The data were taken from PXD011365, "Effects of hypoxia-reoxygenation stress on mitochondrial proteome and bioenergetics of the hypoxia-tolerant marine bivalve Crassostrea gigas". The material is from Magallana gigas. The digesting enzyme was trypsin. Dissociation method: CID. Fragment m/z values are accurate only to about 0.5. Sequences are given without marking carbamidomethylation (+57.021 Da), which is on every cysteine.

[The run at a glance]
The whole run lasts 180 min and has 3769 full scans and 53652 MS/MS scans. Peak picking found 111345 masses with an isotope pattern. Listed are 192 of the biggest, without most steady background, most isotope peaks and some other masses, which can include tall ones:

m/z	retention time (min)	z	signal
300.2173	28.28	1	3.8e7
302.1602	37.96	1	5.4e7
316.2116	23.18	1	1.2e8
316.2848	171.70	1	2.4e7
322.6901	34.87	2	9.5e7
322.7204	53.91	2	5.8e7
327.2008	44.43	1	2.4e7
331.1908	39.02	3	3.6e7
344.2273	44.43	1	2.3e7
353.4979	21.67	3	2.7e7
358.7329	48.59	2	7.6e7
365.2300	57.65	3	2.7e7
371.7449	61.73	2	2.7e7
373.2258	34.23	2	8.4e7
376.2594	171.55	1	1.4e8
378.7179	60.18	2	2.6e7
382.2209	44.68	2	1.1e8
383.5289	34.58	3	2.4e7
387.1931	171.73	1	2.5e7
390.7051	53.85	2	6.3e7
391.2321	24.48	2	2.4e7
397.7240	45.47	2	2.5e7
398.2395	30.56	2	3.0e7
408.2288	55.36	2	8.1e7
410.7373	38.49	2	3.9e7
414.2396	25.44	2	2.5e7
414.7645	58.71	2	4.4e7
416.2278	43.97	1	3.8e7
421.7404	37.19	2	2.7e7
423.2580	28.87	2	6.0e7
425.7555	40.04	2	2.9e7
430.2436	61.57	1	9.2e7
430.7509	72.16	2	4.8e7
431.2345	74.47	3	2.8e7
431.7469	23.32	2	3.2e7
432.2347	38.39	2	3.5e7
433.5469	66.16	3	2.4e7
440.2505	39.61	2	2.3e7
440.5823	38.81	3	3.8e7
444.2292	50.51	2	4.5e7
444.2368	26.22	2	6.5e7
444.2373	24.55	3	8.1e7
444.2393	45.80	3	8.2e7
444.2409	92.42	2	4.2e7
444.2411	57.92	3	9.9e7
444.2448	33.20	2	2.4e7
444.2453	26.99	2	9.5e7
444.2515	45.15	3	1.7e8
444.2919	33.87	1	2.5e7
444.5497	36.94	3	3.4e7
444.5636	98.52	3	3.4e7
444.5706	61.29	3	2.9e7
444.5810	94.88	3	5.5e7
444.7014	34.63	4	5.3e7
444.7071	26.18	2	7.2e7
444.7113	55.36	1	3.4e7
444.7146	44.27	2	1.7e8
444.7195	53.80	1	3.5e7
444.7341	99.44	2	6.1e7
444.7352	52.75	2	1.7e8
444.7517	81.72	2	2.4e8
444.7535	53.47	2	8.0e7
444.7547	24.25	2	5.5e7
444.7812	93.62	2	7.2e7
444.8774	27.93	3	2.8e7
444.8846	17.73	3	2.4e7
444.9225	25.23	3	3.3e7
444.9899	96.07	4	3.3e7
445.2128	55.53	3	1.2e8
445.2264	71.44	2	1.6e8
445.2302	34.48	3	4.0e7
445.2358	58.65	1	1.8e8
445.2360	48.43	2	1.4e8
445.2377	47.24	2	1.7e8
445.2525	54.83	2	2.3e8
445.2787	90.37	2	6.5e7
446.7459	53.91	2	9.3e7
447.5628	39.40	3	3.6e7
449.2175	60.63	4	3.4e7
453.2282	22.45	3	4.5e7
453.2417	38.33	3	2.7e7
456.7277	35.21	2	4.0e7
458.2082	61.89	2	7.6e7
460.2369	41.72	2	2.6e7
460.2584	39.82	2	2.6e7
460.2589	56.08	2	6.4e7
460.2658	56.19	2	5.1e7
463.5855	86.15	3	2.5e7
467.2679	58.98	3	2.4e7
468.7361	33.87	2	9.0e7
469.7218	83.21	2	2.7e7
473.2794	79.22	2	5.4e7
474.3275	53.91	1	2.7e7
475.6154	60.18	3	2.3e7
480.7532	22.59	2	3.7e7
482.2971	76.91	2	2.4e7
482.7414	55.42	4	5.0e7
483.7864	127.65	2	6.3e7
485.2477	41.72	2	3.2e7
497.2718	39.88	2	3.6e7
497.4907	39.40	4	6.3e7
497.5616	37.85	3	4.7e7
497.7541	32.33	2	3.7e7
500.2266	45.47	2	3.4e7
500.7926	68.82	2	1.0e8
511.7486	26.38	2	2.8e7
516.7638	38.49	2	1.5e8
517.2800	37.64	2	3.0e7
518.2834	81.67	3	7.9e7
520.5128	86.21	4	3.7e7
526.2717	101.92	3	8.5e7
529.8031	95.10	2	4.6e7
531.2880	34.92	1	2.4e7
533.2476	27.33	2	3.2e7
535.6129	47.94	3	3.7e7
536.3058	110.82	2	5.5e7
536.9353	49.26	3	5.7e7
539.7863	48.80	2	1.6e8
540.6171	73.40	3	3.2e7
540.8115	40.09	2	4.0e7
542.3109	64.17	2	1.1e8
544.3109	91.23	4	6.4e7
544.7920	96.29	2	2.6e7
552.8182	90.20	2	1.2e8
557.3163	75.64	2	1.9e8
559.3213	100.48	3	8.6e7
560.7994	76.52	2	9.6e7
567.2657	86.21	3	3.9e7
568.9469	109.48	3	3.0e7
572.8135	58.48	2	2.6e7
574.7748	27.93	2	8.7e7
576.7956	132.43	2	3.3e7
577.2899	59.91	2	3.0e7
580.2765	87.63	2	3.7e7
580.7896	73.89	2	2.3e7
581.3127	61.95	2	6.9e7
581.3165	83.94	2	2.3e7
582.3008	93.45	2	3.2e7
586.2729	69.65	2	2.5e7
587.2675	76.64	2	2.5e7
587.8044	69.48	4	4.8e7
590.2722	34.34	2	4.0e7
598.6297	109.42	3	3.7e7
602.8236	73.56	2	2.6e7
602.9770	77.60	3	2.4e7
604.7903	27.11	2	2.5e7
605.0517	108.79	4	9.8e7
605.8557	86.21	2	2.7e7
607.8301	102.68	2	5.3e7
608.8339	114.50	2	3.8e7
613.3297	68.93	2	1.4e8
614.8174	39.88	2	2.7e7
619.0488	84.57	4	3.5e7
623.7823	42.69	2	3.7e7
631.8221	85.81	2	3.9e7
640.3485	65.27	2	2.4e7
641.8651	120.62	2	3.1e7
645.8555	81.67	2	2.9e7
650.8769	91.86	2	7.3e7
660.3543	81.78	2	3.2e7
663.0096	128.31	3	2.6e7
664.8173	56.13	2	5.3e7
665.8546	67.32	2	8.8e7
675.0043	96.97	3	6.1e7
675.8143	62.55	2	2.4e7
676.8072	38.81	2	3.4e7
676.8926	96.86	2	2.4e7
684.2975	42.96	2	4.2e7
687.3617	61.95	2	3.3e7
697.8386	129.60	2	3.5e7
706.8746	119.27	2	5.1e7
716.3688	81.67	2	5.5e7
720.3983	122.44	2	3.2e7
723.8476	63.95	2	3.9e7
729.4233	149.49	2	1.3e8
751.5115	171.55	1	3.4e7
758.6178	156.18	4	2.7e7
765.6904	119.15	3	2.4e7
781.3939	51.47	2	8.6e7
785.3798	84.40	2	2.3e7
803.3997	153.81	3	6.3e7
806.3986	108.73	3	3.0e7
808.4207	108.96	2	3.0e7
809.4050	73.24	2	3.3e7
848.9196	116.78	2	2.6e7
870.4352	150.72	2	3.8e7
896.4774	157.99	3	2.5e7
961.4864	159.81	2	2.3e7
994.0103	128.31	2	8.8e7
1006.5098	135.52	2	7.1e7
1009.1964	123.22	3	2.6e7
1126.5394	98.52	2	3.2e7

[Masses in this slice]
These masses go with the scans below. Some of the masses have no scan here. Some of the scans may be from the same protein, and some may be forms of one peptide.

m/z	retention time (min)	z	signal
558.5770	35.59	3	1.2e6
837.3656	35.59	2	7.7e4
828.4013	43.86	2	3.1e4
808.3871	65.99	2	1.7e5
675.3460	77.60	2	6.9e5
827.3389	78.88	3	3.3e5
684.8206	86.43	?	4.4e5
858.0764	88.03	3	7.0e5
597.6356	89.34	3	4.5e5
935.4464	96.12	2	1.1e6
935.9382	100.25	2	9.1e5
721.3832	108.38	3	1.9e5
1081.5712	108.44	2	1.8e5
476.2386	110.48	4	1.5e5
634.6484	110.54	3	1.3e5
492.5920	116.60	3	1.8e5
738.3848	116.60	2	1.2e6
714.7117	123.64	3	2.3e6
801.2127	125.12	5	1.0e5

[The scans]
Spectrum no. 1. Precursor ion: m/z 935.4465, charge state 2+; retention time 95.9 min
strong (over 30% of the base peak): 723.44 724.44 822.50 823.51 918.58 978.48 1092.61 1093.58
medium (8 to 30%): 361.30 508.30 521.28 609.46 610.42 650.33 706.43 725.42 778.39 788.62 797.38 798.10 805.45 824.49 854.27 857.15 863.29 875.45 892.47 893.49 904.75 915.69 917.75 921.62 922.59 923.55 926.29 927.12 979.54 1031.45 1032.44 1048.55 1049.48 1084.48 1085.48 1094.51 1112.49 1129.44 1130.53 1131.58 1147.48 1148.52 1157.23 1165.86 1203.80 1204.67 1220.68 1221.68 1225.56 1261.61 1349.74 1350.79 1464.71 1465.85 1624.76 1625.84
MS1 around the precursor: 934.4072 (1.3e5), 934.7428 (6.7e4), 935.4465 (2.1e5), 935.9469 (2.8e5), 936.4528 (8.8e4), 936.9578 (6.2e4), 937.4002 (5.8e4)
Call: YLEDEQNGVVNTFDVK (99%)
Protein: Amino acid transporter (A0A8W8MCM7, Magallana gigas)
Ions assigned: 361.30 y3, 508.30 y4, 521.28 b4, 609.46 y5, 610.42 y5 isotope, 650.33 b5, 706.43 y6-17, 723.44 y6, 724.44 y6 isotope, 778.39 b6, 797.38 y14^2+, 805.45 y7-17, 822.50 y7, 823.51 y7 isotope, 875.45 b7-17, 892.47 b7, 921.62 y8, 978.48 y9, 979.54 y9 isotope, 1031.45 b9-17, 1032.44 b9-17 isotope, 1048.55 b9, 1049.48 b9 isotope, 1092.61 y10, 1093.58 y10 isotope, 1130.53 b10-17, 1131.58 b10-17 isotope, 1147.48 b10, 1148.52 b10 isotope, 1220.68 y11, 1221.68 y11 isotope, 1261.61 b11, 1349.74 y12, 1350.79 y12 isotope, 1464.71 y13, 1465.85 y13 isotope, 1624.76 b14, 1625.84 b14 isotope

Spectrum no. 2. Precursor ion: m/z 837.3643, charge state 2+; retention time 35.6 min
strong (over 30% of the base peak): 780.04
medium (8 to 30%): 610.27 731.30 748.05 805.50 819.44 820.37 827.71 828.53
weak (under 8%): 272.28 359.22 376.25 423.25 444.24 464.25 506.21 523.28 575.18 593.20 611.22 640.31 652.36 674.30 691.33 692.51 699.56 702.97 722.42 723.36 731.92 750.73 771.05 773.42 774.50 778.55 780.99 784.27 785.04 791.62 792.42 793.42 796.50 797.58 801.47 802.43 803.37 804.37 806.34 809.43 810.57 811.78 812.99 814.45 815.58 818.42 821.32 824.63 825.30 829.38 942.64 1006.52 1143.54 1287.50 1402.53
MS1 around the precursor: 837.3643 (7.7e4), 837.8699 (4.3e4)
Call: DPGTCHQM(ox)GGTMIPR (85%); DPGTCHQMGGTM(ox)IPR (10%)
Protein: Tetraspanin (A0A8W8L2I5, Magallana gigas)
Ions assigned for the leading candidate: 652.36 y11^2+, 674.30 y6, 702.97 y12^2+, 722.42 y13-18^2+, 731.30 y7, 780.04 y14^2+, 796.50 b7, 797.58 b7 isotope, 828.53 precursor-18^2+

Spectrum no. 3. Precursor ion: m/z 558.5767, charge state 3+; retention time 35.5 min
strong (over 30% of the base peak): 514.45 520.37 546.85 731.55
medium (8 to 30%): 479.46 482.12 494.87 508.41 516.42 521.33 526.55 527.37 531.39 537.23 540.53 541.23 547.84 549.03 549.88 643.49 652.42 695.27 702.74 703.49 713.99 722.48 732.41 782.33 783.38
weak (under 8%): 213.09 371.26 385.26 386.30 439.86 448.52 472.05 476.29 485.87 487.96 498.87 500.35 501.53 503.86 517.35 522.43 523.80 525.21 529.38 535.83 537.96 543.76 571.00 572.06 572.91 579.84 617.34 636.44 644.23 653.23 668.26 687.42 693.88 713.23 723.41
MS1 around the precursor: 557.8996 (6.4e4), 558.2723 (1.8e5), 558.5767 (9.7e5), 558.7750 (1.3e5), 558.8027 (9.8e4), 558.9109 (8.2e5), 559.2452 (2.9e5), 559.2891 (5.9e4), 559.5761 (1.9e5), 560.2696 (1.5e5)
Call: DPGTCHQM(ox)GGTMIPR (99%)
Protein: Tetraspanin (A0A8W8L2I5, Magallana gigas)
Ions assigned: 213.09 b2, 371.26 b4, 385.26 y3, 439.86 y8^2+, 503.86 y9^2+, 516.42 y4, 517.35 y4 isotope, 520.37 y14^3+ or b10-18^2+, 529.38 b10^2+, 531.39 b5, 579.84 b11^2+, 617.34 y5, 652.42 y11^2+, 668.26 b6, 731.55 y7 or y13^2+

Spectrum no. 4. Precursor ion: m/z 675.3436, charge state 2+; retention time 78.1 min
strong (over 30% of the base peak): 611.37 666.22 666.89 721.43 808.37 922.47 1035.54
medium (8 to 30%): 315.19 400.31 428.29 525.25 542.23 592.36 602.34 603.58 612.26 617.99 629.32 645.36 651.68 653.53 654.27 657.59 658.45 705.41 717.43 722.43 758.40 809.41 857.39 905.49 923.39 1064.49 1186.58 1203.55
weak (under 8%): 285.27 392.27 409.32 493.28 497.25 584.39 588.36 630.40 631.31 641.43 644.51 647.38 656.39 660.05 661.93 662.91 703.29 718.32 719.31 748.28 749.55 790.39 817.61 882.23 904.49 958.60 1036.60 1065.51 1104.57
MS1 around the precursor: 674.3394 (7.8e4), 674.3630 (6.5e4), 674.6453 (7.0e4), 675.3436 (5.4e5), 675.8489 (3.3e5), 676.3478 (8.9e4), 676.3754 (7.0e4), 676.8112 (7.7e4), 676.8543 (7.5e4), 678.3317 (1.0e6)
Call: AGWLNSPNTYVK (99%)
Protein: Class II aldolase/adducin N-terminal domain-containing protein (A0A8W8IMS4, Magallana gigas)
Ions assigned: 315.19 b3, 392.27 y3-17, 400.31 a4, 409.32 y3, 428.29 b4, 493.28 y4-17, 525.25 b5-17, 542.23 b5, 611.37 y10^2+, 629.32 b6, 630.40 b6 isotope, 666.22 precursor-18^2+, 703.29 y6-18, 721.43 y6, 722.43 y6 isotope, 790.39 y7-18, 808.37 y7, 809.41 y7 isotope, 904.49 y8-18, 905.49 y8-17, 922.47 y8, 923.39 y8 isotope, 1035.54 y9, 1036.60 y9 isotope, 1104.57 b10, 1186.58 b11-17, 1203.55 b11

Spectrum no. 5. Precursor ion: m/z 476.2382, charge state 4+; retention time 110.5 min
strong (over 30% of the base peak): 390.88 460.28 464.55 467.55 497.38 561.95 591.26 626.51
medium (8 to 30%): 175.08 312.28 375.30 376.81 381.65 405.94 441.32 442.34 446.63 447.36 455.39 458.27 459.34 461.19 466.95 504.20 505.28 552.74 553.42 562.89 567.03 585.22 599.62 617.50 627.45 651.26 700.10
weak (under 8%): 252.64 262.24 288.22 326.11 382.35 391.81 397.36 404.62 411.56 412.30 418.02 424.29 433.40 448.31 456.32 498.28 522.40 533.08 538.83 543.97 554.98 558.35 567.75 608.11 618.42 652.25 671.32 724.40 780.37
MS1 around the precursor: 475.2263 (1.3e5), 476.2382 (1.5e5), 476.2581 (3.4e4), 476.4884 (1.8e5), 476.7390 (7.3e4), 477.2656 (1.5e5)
Call: MRTDFEETVKEELFK (99%)
Protein: Tetraspanin (A0A8W8L2I5, Magallana gigas)
Ions assigned: 288.22 b2, 390.88 b6^2+, 455.39 b7^2+, 497.38 y8^2+, 504.20 b4, 561.95 y9^2+, 591.26 y14^3+, 617.50 y10-18^2+, 626.51 y10^2+, 651.26 b5, 652.25 b5 isotope, 700.10 y11^2+, 780.37 b6

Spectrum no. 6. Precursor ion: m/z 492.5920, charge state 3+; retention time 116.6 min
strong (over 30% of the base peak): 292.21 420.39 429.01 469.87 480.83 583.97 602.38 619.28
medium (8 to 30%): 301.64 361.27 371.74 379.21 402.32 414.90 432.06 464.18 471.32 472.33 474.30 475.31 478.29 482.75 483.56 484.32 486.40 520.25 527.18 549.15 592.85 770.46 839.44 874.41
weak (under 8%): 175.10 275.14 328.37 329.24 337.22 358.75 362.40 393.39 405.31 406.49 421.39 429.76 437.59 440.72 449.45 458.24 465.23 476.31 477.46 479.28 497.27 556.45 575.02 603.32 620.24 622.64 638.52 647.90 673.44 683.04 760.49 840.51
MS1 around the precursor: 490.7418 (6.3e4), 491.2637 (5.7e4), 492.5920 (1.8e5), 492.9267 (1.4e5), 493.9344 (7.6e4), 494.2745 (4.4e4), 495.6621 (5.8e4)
Call: YQIDVPSALQWR (99%)
Protein: Ig-like domain-containing protein (A0A8W8KSR3, Magallana gigas)
Ions assigned: 175.10 y1, 275.14 b2-17, 292.21 b2, 337.22 y5^2+, 358.75 b6^2+, 361.27 y2, 362.40 y2 isotope, 371.74 y6-18^2+, 402.32 b7^2+, 405.31 b3, 420.39 y7-18^2+, 429.01 y7^2+ or b8-18^2+, 469.87 y8-18^2+, 471.32 y3-18, 520.25 b4, 583.97 y10-18^2+, 592.85 y10^2+, 602.38 y4, 603.32 y4 isotope, 619.28 b5, 620.24 b5 isotope, 673.44 y5, 760.49 y6, 839.44 y7-18, 840.51 y7-18 isotope, 874.41 b8

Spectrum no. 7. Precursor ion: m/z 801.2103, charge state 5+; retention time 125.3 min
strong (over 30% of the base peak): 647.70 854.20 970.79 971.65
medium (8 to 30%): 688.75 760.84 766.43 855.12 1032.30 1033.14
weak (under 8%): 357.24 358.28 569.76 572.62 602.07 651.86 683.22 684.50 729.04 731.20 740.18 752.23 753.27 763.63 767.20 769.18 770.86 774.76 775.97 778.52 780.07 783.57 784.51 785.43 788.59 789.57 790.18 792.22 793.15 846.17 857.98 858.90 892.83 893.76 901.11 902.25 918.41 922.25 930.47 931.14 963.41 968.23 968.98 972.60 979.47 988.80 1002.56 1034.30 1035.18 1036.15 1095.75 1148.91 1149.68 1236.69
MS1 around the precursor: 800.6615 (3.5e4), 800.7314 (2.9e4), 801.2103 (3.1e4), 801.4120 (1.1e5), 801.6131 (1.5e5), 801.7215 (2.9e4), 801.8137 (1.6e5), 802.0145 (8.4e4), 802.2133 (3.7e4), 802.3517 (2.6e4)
Call: VENKPPDKDVEWVGIPMQPGAPLISISNGPDSKDPFK (90%)
Protein: Ig-like domain-containing protein (A0A8W8KSR3, Magallana gigas)
Ions assigned: 647.70 y19^3+, 688.75 b18^3+, 766.43 y22^3+, 854.20 b15^2+, 857.98 y16^2+, 922.25 y18^2+, 970.79 y19^2+, 1032.30 b18^2+ or y29^3+

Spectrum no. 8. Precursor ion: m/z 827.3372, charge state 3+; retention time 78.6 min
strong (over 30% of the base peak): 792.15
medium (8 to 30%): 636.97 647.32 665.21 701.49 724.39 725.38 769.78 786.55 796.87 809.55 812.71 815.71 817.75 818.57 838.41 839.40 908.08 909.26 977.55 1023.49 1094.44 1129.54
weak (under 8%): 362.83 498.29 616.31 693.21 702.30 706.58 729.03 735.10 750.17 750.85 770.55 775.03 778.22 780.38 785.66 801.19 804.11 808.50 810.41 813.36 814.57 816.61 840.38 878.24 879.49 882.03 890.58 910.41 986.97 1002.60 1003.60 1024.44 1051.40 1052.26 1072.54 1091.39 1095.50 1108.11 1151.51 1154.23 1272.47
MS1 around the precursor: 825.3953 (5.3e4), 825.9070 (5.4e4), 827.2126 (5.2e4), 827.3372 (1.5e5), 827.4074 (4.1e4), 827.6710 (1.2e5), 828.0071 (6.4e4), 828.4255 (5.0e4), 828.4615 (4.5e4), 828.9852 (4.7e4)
Call: SCCTGVDQSNYIANANPECYR as its M+1 isotope (65%); SCCTGVDQSNYIAN(deam)ANPECYR (15%); SCCTGVDQSNYIANAN(deam)PECYR (5%)
Protein: Tetraspanin (A0A8W8L2I5, Magallana gigas)
Ions assigned for the leading candidate: 636.97 b11^2+, 647.32 b6-18, 665.21 b6, 693.21 b12^2+, 724.39 y5, 725.38 y5 isotope, 780.38 b7, 786.55 y13^2+, 838.41 y6, 839.40 y6 isotope, 908.08 y15^2+, 1023.49 y8, 1024.44 y8 isotope, 1091.39 b10-18, 1094.44 y9, 1095.50 y9 isotope, 1272.47 b11

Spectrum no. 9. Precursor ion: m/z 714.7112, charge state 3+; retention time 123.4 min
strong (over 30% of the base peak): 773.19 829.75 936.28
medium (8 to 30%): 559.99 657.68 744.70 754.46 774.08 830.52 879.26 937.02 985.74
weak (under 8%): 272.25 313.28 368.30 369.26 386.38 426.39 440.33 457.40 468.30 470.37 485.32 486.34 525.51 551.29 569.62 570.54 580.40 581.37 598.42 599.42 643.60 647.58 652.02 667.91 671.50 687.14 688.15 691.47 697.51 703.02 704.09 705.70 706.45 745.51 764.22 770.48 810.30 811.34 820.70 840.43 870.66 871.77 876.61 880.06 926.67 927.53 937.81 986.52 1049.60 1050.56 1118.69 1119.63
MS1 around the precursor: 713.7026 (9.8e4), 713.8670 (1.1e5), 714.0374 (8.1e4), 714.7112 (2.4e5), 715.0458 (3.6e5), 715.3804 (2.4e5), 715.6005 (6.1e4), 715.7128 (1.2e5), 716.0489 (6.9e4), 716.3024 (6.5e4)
Call: TAVNVLGDSFGAGIVEHLSQK (99%)
Protein: Amino acid transporter (A0A8W8MCM7, Magallana gigas)
Ions assigned: 368.30 b4-18, 386.38 b4, 468.30 b5-17, 485.32 b5, 486.34 b5 isotope, 580.40 b6-18, 581.37 b6-17, 598.42 b6, 599.42 b6 isotope, 657.68 y19^3+, 687.14 y13^2+, 744.70 y14^2+, 773.19 y15^2+, 829.75 y16^2+, 879.26 y17^2+, 936.28 y18^2+, 985.74 y19^2+

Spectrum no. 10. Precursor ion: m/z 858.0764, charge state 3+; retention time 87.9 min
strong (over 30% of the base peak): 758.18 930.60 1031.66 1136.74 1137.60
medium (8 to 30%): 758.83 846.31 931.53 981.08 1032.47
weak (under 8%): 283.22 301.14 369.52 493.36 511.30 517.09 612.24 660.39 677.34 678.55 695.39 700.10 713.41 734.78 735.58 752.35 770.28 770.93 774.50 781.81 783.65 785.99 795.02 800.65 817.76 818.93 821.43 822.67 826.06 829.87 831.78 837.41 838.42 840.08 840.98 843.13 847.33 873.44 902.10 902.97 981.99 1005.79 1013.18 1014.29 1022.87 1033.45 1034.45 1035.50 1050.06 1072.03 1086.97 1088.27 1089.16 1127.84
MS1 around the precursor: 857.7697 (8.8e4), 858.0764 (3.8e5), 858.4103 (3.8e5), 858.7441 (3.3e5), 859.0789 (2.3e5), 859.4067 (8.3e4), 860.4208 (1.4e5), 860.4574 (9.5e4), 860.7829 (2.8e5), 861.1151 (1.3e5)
Call: N(deam)GQPITTGGNYETTYIEGASDKVR (85%); something else (15%)
Protein: Ig-like domain-containing protein (A0A8W8KSR3, Magallana gigas)
Ions assigned: 301.14 b3, 612.24 b6, 695.39 b7-18, 713.41 b7, 734.78 y13^2+, 758.18 y21^3+, 770.28 b8, 873.44 y15^2+, 902.10 y16^2+, 930.60 y17^2+, 981.08 y18^2+, 1031.66 y19^2+, 1088.27 y20^2+, 1136.74 y21^2+

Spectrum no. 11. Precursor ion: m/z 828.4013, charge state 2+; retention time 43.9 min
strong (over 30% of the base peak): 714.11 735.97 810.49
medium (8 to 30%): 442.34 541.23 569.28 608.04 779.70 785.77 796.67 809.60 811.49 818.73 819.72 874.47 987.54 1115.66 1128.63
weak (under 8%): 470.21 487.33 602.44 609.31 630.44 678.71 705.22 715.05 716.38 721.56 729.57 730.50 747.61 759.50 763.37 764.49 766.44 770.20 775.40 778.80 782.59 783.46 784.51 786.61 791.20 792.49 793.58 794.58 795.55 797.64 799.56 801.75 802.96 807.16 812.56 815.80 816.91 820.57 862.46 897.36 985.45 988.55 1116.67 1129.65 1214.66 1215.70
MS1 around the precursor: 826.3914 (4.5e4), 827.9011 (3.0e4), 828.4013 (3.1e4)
Call: NDPDVKIDETSPPTK (90%)
Protein: Ig-like domain-containing protein (A0A8W8KSR3, Magallana gigas)
Ions assigned: 442.34 y4, 541.23 b5, 608.04 y11^2+ or b11^2+, 630.44 y6, 714.11 y13^2+, 759.50 y7, 764.49 b7-18, 782.59 b7, 819.72 precursor-18^2+, 874.47 y8, 987.54 y9, 988.55 y9 isotope, 1115.66 y10, 1116.67 y10 isotope

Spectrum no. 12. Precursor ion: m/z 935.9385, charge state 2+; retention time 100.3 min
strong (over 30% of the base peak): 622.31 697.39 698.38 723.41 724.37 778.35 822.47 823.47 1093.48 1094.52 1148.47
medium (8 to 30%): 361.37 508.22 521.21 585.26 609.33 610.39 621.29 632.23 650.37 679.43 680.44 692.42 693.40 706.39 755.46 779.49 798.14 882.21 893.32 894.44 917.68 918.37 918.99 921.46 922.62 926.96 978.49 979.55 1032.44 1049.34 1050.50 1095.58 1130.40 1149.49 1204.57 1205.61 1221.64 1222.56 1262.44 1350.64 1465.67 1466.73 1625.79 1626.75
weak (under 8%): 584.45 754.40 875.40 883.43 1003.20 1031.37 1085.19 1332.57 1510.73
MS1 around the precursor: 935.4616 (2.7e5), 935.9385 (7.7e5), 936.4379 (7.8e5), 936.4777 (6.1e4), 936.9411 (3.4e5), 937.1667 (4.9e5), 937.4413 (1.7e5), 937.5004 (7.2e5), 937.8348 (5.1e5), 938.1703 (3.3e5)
Against scan 1, this peptide measures about 0.98 Da heavier. Recurring here: that scan's b5, b6, y4, y5, y6, y7, y8 and y9.
Call: YLEDEQN(deam)GVVNTFDVK (98%)
Protein: Amino acid transporter (A0A8W8MCM7, Magallana gigas)
Ions assigned: 508.22 y4, 521.21 b4, 609.33 y5, 610.39 y5 isotope, 622.31 a5, 632.23 b5-18, 650.37 b5, 706.39 y6-17, 723.41 y6, 724.37 y6 isotope, 778.35 b6, 779.49 b6 isotope, 798.14 y14^2+, 822.47 y7, 823.47 y7 isotope, 875.40 b7-18, 893.32 b7, 921.46 y8, 922.62 y8 isotope, 926.96 precursor-18^2+, 978.49 y9, 979.55 y9 isotope, 1031.37 b9-18, 1032.44 b9-17, 1049.34 b9, 1050.50 b9 isotope, 1093.48 y10, 1094.52 y10 isotope, 1148.47 b10, 1149.49 b10 isotope, 1204.57 y11-17, 1205.61 y11-17 isotope, 1221.64 y11, 1222.56 y11 isotope, 1262.44 b11, 1332.57 y12-18, 1350.64 y12, 1465.67 y13, 1466.73 y13 isotope, 1510.73 b13, 1625.79 b14, 1626.75 b14 isotope

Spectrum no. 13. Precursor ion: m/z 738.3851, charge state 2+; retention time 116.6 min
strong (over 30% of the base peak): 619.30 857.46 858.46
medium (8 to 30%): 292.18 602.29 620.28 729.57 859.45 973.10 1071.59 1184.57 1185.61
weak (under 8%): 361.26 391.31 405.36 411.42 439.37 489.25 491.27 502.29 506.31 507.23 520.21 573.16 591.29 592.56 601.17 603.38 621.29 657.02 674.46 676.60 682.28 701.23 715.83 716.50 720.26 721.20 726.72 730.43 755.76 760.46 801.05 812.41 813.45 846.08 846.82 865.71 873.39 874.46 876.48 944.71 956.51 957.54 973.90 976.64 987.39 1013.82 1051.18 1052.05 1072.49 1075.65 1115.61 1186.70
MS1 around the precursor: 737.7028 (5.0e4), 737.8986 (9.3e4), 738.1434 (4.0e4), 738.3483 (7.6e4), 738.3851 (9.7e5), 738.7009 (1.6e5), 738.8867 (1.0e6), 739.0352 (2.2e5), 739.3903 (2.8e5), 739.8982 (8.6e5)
The same neutral mass as scan 6, in a different charge state and at about the same time. Shared peaks include scan 6's b2, b4, b5, b8 and y2.
Call: YQIDVPSALQWR (99%)
Protein: Ig-like domain-containing protein (A0A8W8KSR3, Magallana gigas)
Ions assigned: 292.18 b2, 361.26 y2, 489.25 y3, 520.21 b4, 591.29 a5, 602.29 y4 or b5-17, 619.30 b5, 620.28 b5 isotope, 657.02 y11^2+, 729.57 precursor-18^2+, 857.46 y7, 858.46 y7 isotope, 874.46 b8, 956.51 y8, 957.54 y8 isotope, 987.39 b9, 1071.59 y9, 1072.49 y9 isotope, 1115.61 b10, 1184.57 y10, 1185.61 y10 isotope

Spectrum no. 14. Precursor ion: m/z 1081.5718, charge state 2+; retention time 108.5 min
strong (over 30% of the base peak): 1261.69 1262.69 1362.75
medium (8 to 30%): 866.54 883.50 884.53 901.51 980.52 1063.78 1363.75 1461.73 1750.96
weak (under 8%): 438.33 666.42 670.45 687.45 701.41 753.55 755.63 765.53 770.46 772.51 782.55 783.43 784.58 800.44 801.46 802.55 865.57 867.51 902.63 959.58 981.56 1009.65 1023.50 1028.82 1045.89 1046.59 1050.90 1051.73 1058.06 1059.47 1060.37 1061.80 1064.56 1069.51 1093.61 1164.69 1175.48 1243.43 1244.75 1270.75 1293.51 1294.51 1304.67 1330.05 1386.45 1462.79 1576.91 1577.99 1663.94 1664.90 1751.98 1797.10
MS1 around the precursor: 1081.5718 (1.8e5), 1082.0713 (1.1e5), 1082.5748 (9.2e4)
Call: no reliable match

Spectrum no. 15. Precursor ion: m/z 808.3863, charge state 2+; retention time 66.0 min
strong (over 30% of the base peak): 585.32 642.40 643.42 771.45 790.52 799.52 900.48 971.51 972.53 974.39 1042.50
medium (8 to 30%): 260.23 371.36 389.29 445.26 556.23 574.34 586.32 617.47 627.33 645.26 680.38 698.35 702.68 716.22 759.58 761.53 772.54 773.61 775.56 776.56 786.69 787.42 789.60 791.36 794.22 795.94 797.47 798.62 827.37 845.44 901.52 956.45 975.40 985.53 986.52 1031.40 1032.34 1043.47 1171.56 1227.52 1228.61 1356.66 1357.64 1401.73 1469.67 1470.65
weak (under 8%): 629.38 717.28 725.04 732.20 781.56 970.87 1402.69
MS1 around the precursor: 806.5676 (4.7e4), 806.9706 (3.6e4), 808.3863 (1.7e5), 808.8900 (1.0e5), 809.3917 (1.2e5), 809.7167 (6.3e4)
Call: unknown

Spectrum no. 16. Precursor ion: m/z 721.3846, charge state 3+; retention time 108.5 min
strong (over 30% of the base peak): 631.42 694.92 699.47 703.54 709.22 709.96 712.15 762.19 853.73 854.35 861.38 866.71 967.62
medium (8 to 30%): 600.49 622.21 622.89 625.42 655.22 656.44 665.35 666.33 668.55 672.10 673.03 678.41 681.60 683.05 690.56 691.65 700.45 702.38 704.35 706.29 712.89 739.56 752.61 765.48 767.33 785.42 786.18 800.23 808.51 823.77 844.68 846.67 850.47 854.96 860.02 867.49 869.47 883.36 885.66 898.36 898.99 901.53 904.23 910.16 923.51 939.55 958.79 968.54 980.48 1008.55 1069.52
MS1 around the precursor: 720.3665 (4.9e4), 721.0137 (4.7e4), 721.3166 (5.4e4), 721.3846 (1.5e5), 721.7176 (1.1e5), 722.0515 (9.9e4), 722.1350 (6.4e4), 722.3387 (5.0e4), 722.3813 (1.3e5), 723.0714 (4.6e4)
Call: not identified

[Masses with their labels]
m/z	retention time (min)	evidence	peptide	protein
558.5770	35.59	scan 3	DPGTCHQM(ox)GGTMIPR	Tetraspanin (A0A8W8L2I5)
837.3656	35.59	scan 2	DPGTCHQM(ox)GGTMIPR (site uncertain)	Tetraspanin (A0A8W8L2I5)
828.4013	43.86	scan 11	NDPDVKIDETSPPTK	Ig-like domain-containing protein (A0A8W8KSR3)
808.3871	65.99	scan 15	unlabelled	-
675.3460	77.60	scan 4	AGWLNSPNTYVK	Class II aldolase/adducin N-terminal domain-containing protein (A0A8W8IMS4)
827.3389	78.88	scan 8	SCCTGVDQSNYIANANPECYR as its M+1 isotope (modification uncertain)	Tetraspanin (A0A8W8L2I5)
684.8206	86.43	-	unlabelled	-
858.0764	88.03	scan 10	N(deam)GQPITTGGNYETTYIEGASDKVR	Ig-like domain-containing protein (A0A8W8KSR3)
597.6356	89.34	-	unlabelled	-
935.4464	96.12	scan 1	YLEDEQNGVVNTFDVK	Amino acid transporter (A0A8W8MCM7)
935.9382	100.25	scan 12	YLEDEQN(deam)GVVNTFDVK	Amino acid transporter (A0A8W8MCM7)
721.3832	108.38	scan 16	unlabelled	-
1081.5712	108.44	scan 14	unlabelled	-
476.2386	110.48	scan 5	MRTDFEETVKEELFK	Tetraspanin (A0A8W8L2I5)
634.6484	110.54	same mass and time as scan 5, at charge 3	MRTDFEETVKEELFK	Tetraspanin (A0A8W8L2I5)
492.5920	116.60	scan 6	YQIDVPSALQWR	Ig-like domain-containing protein (A0A8W8KSR3)
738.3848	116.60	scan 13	YQIDVPSALQWR	Ig-like domain-containing protein (A0A8W8KSR3)
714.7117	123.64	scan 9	TAVNVLGDSFGAGIVEHLSQK	Amino acid transporter (A0A8W8MCM7)
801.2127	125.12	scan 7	VENKPPDKDVEWVGIPMQPGAPLISISNGPDSKDPFK	Ig-like domain-containing protein (A0A8W8KSR3)

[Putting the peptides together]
- Scans 1, 9 and 12: 2 peptides of Amino acid transporter (A0A8W8MCM7, Magallana gigas). These scans cover residues 514-534 and 546-561 of its 568 residues.
- Scans 2, 3, 5 and 8: 3 peptides of Tetraspanin (A0A8W8L2I5, Magallana gigas). These scans cover residues 119-133 and 186-221 of its 275 residues.
- Scans 6, 7, 10, 11 and 13: 4 peptides of Ig-like domain-containing protein (A0A8W8KSR3, Magallana gigas). These scans cover residues 17-31, 53-101 and 269-292 of its 364 residues.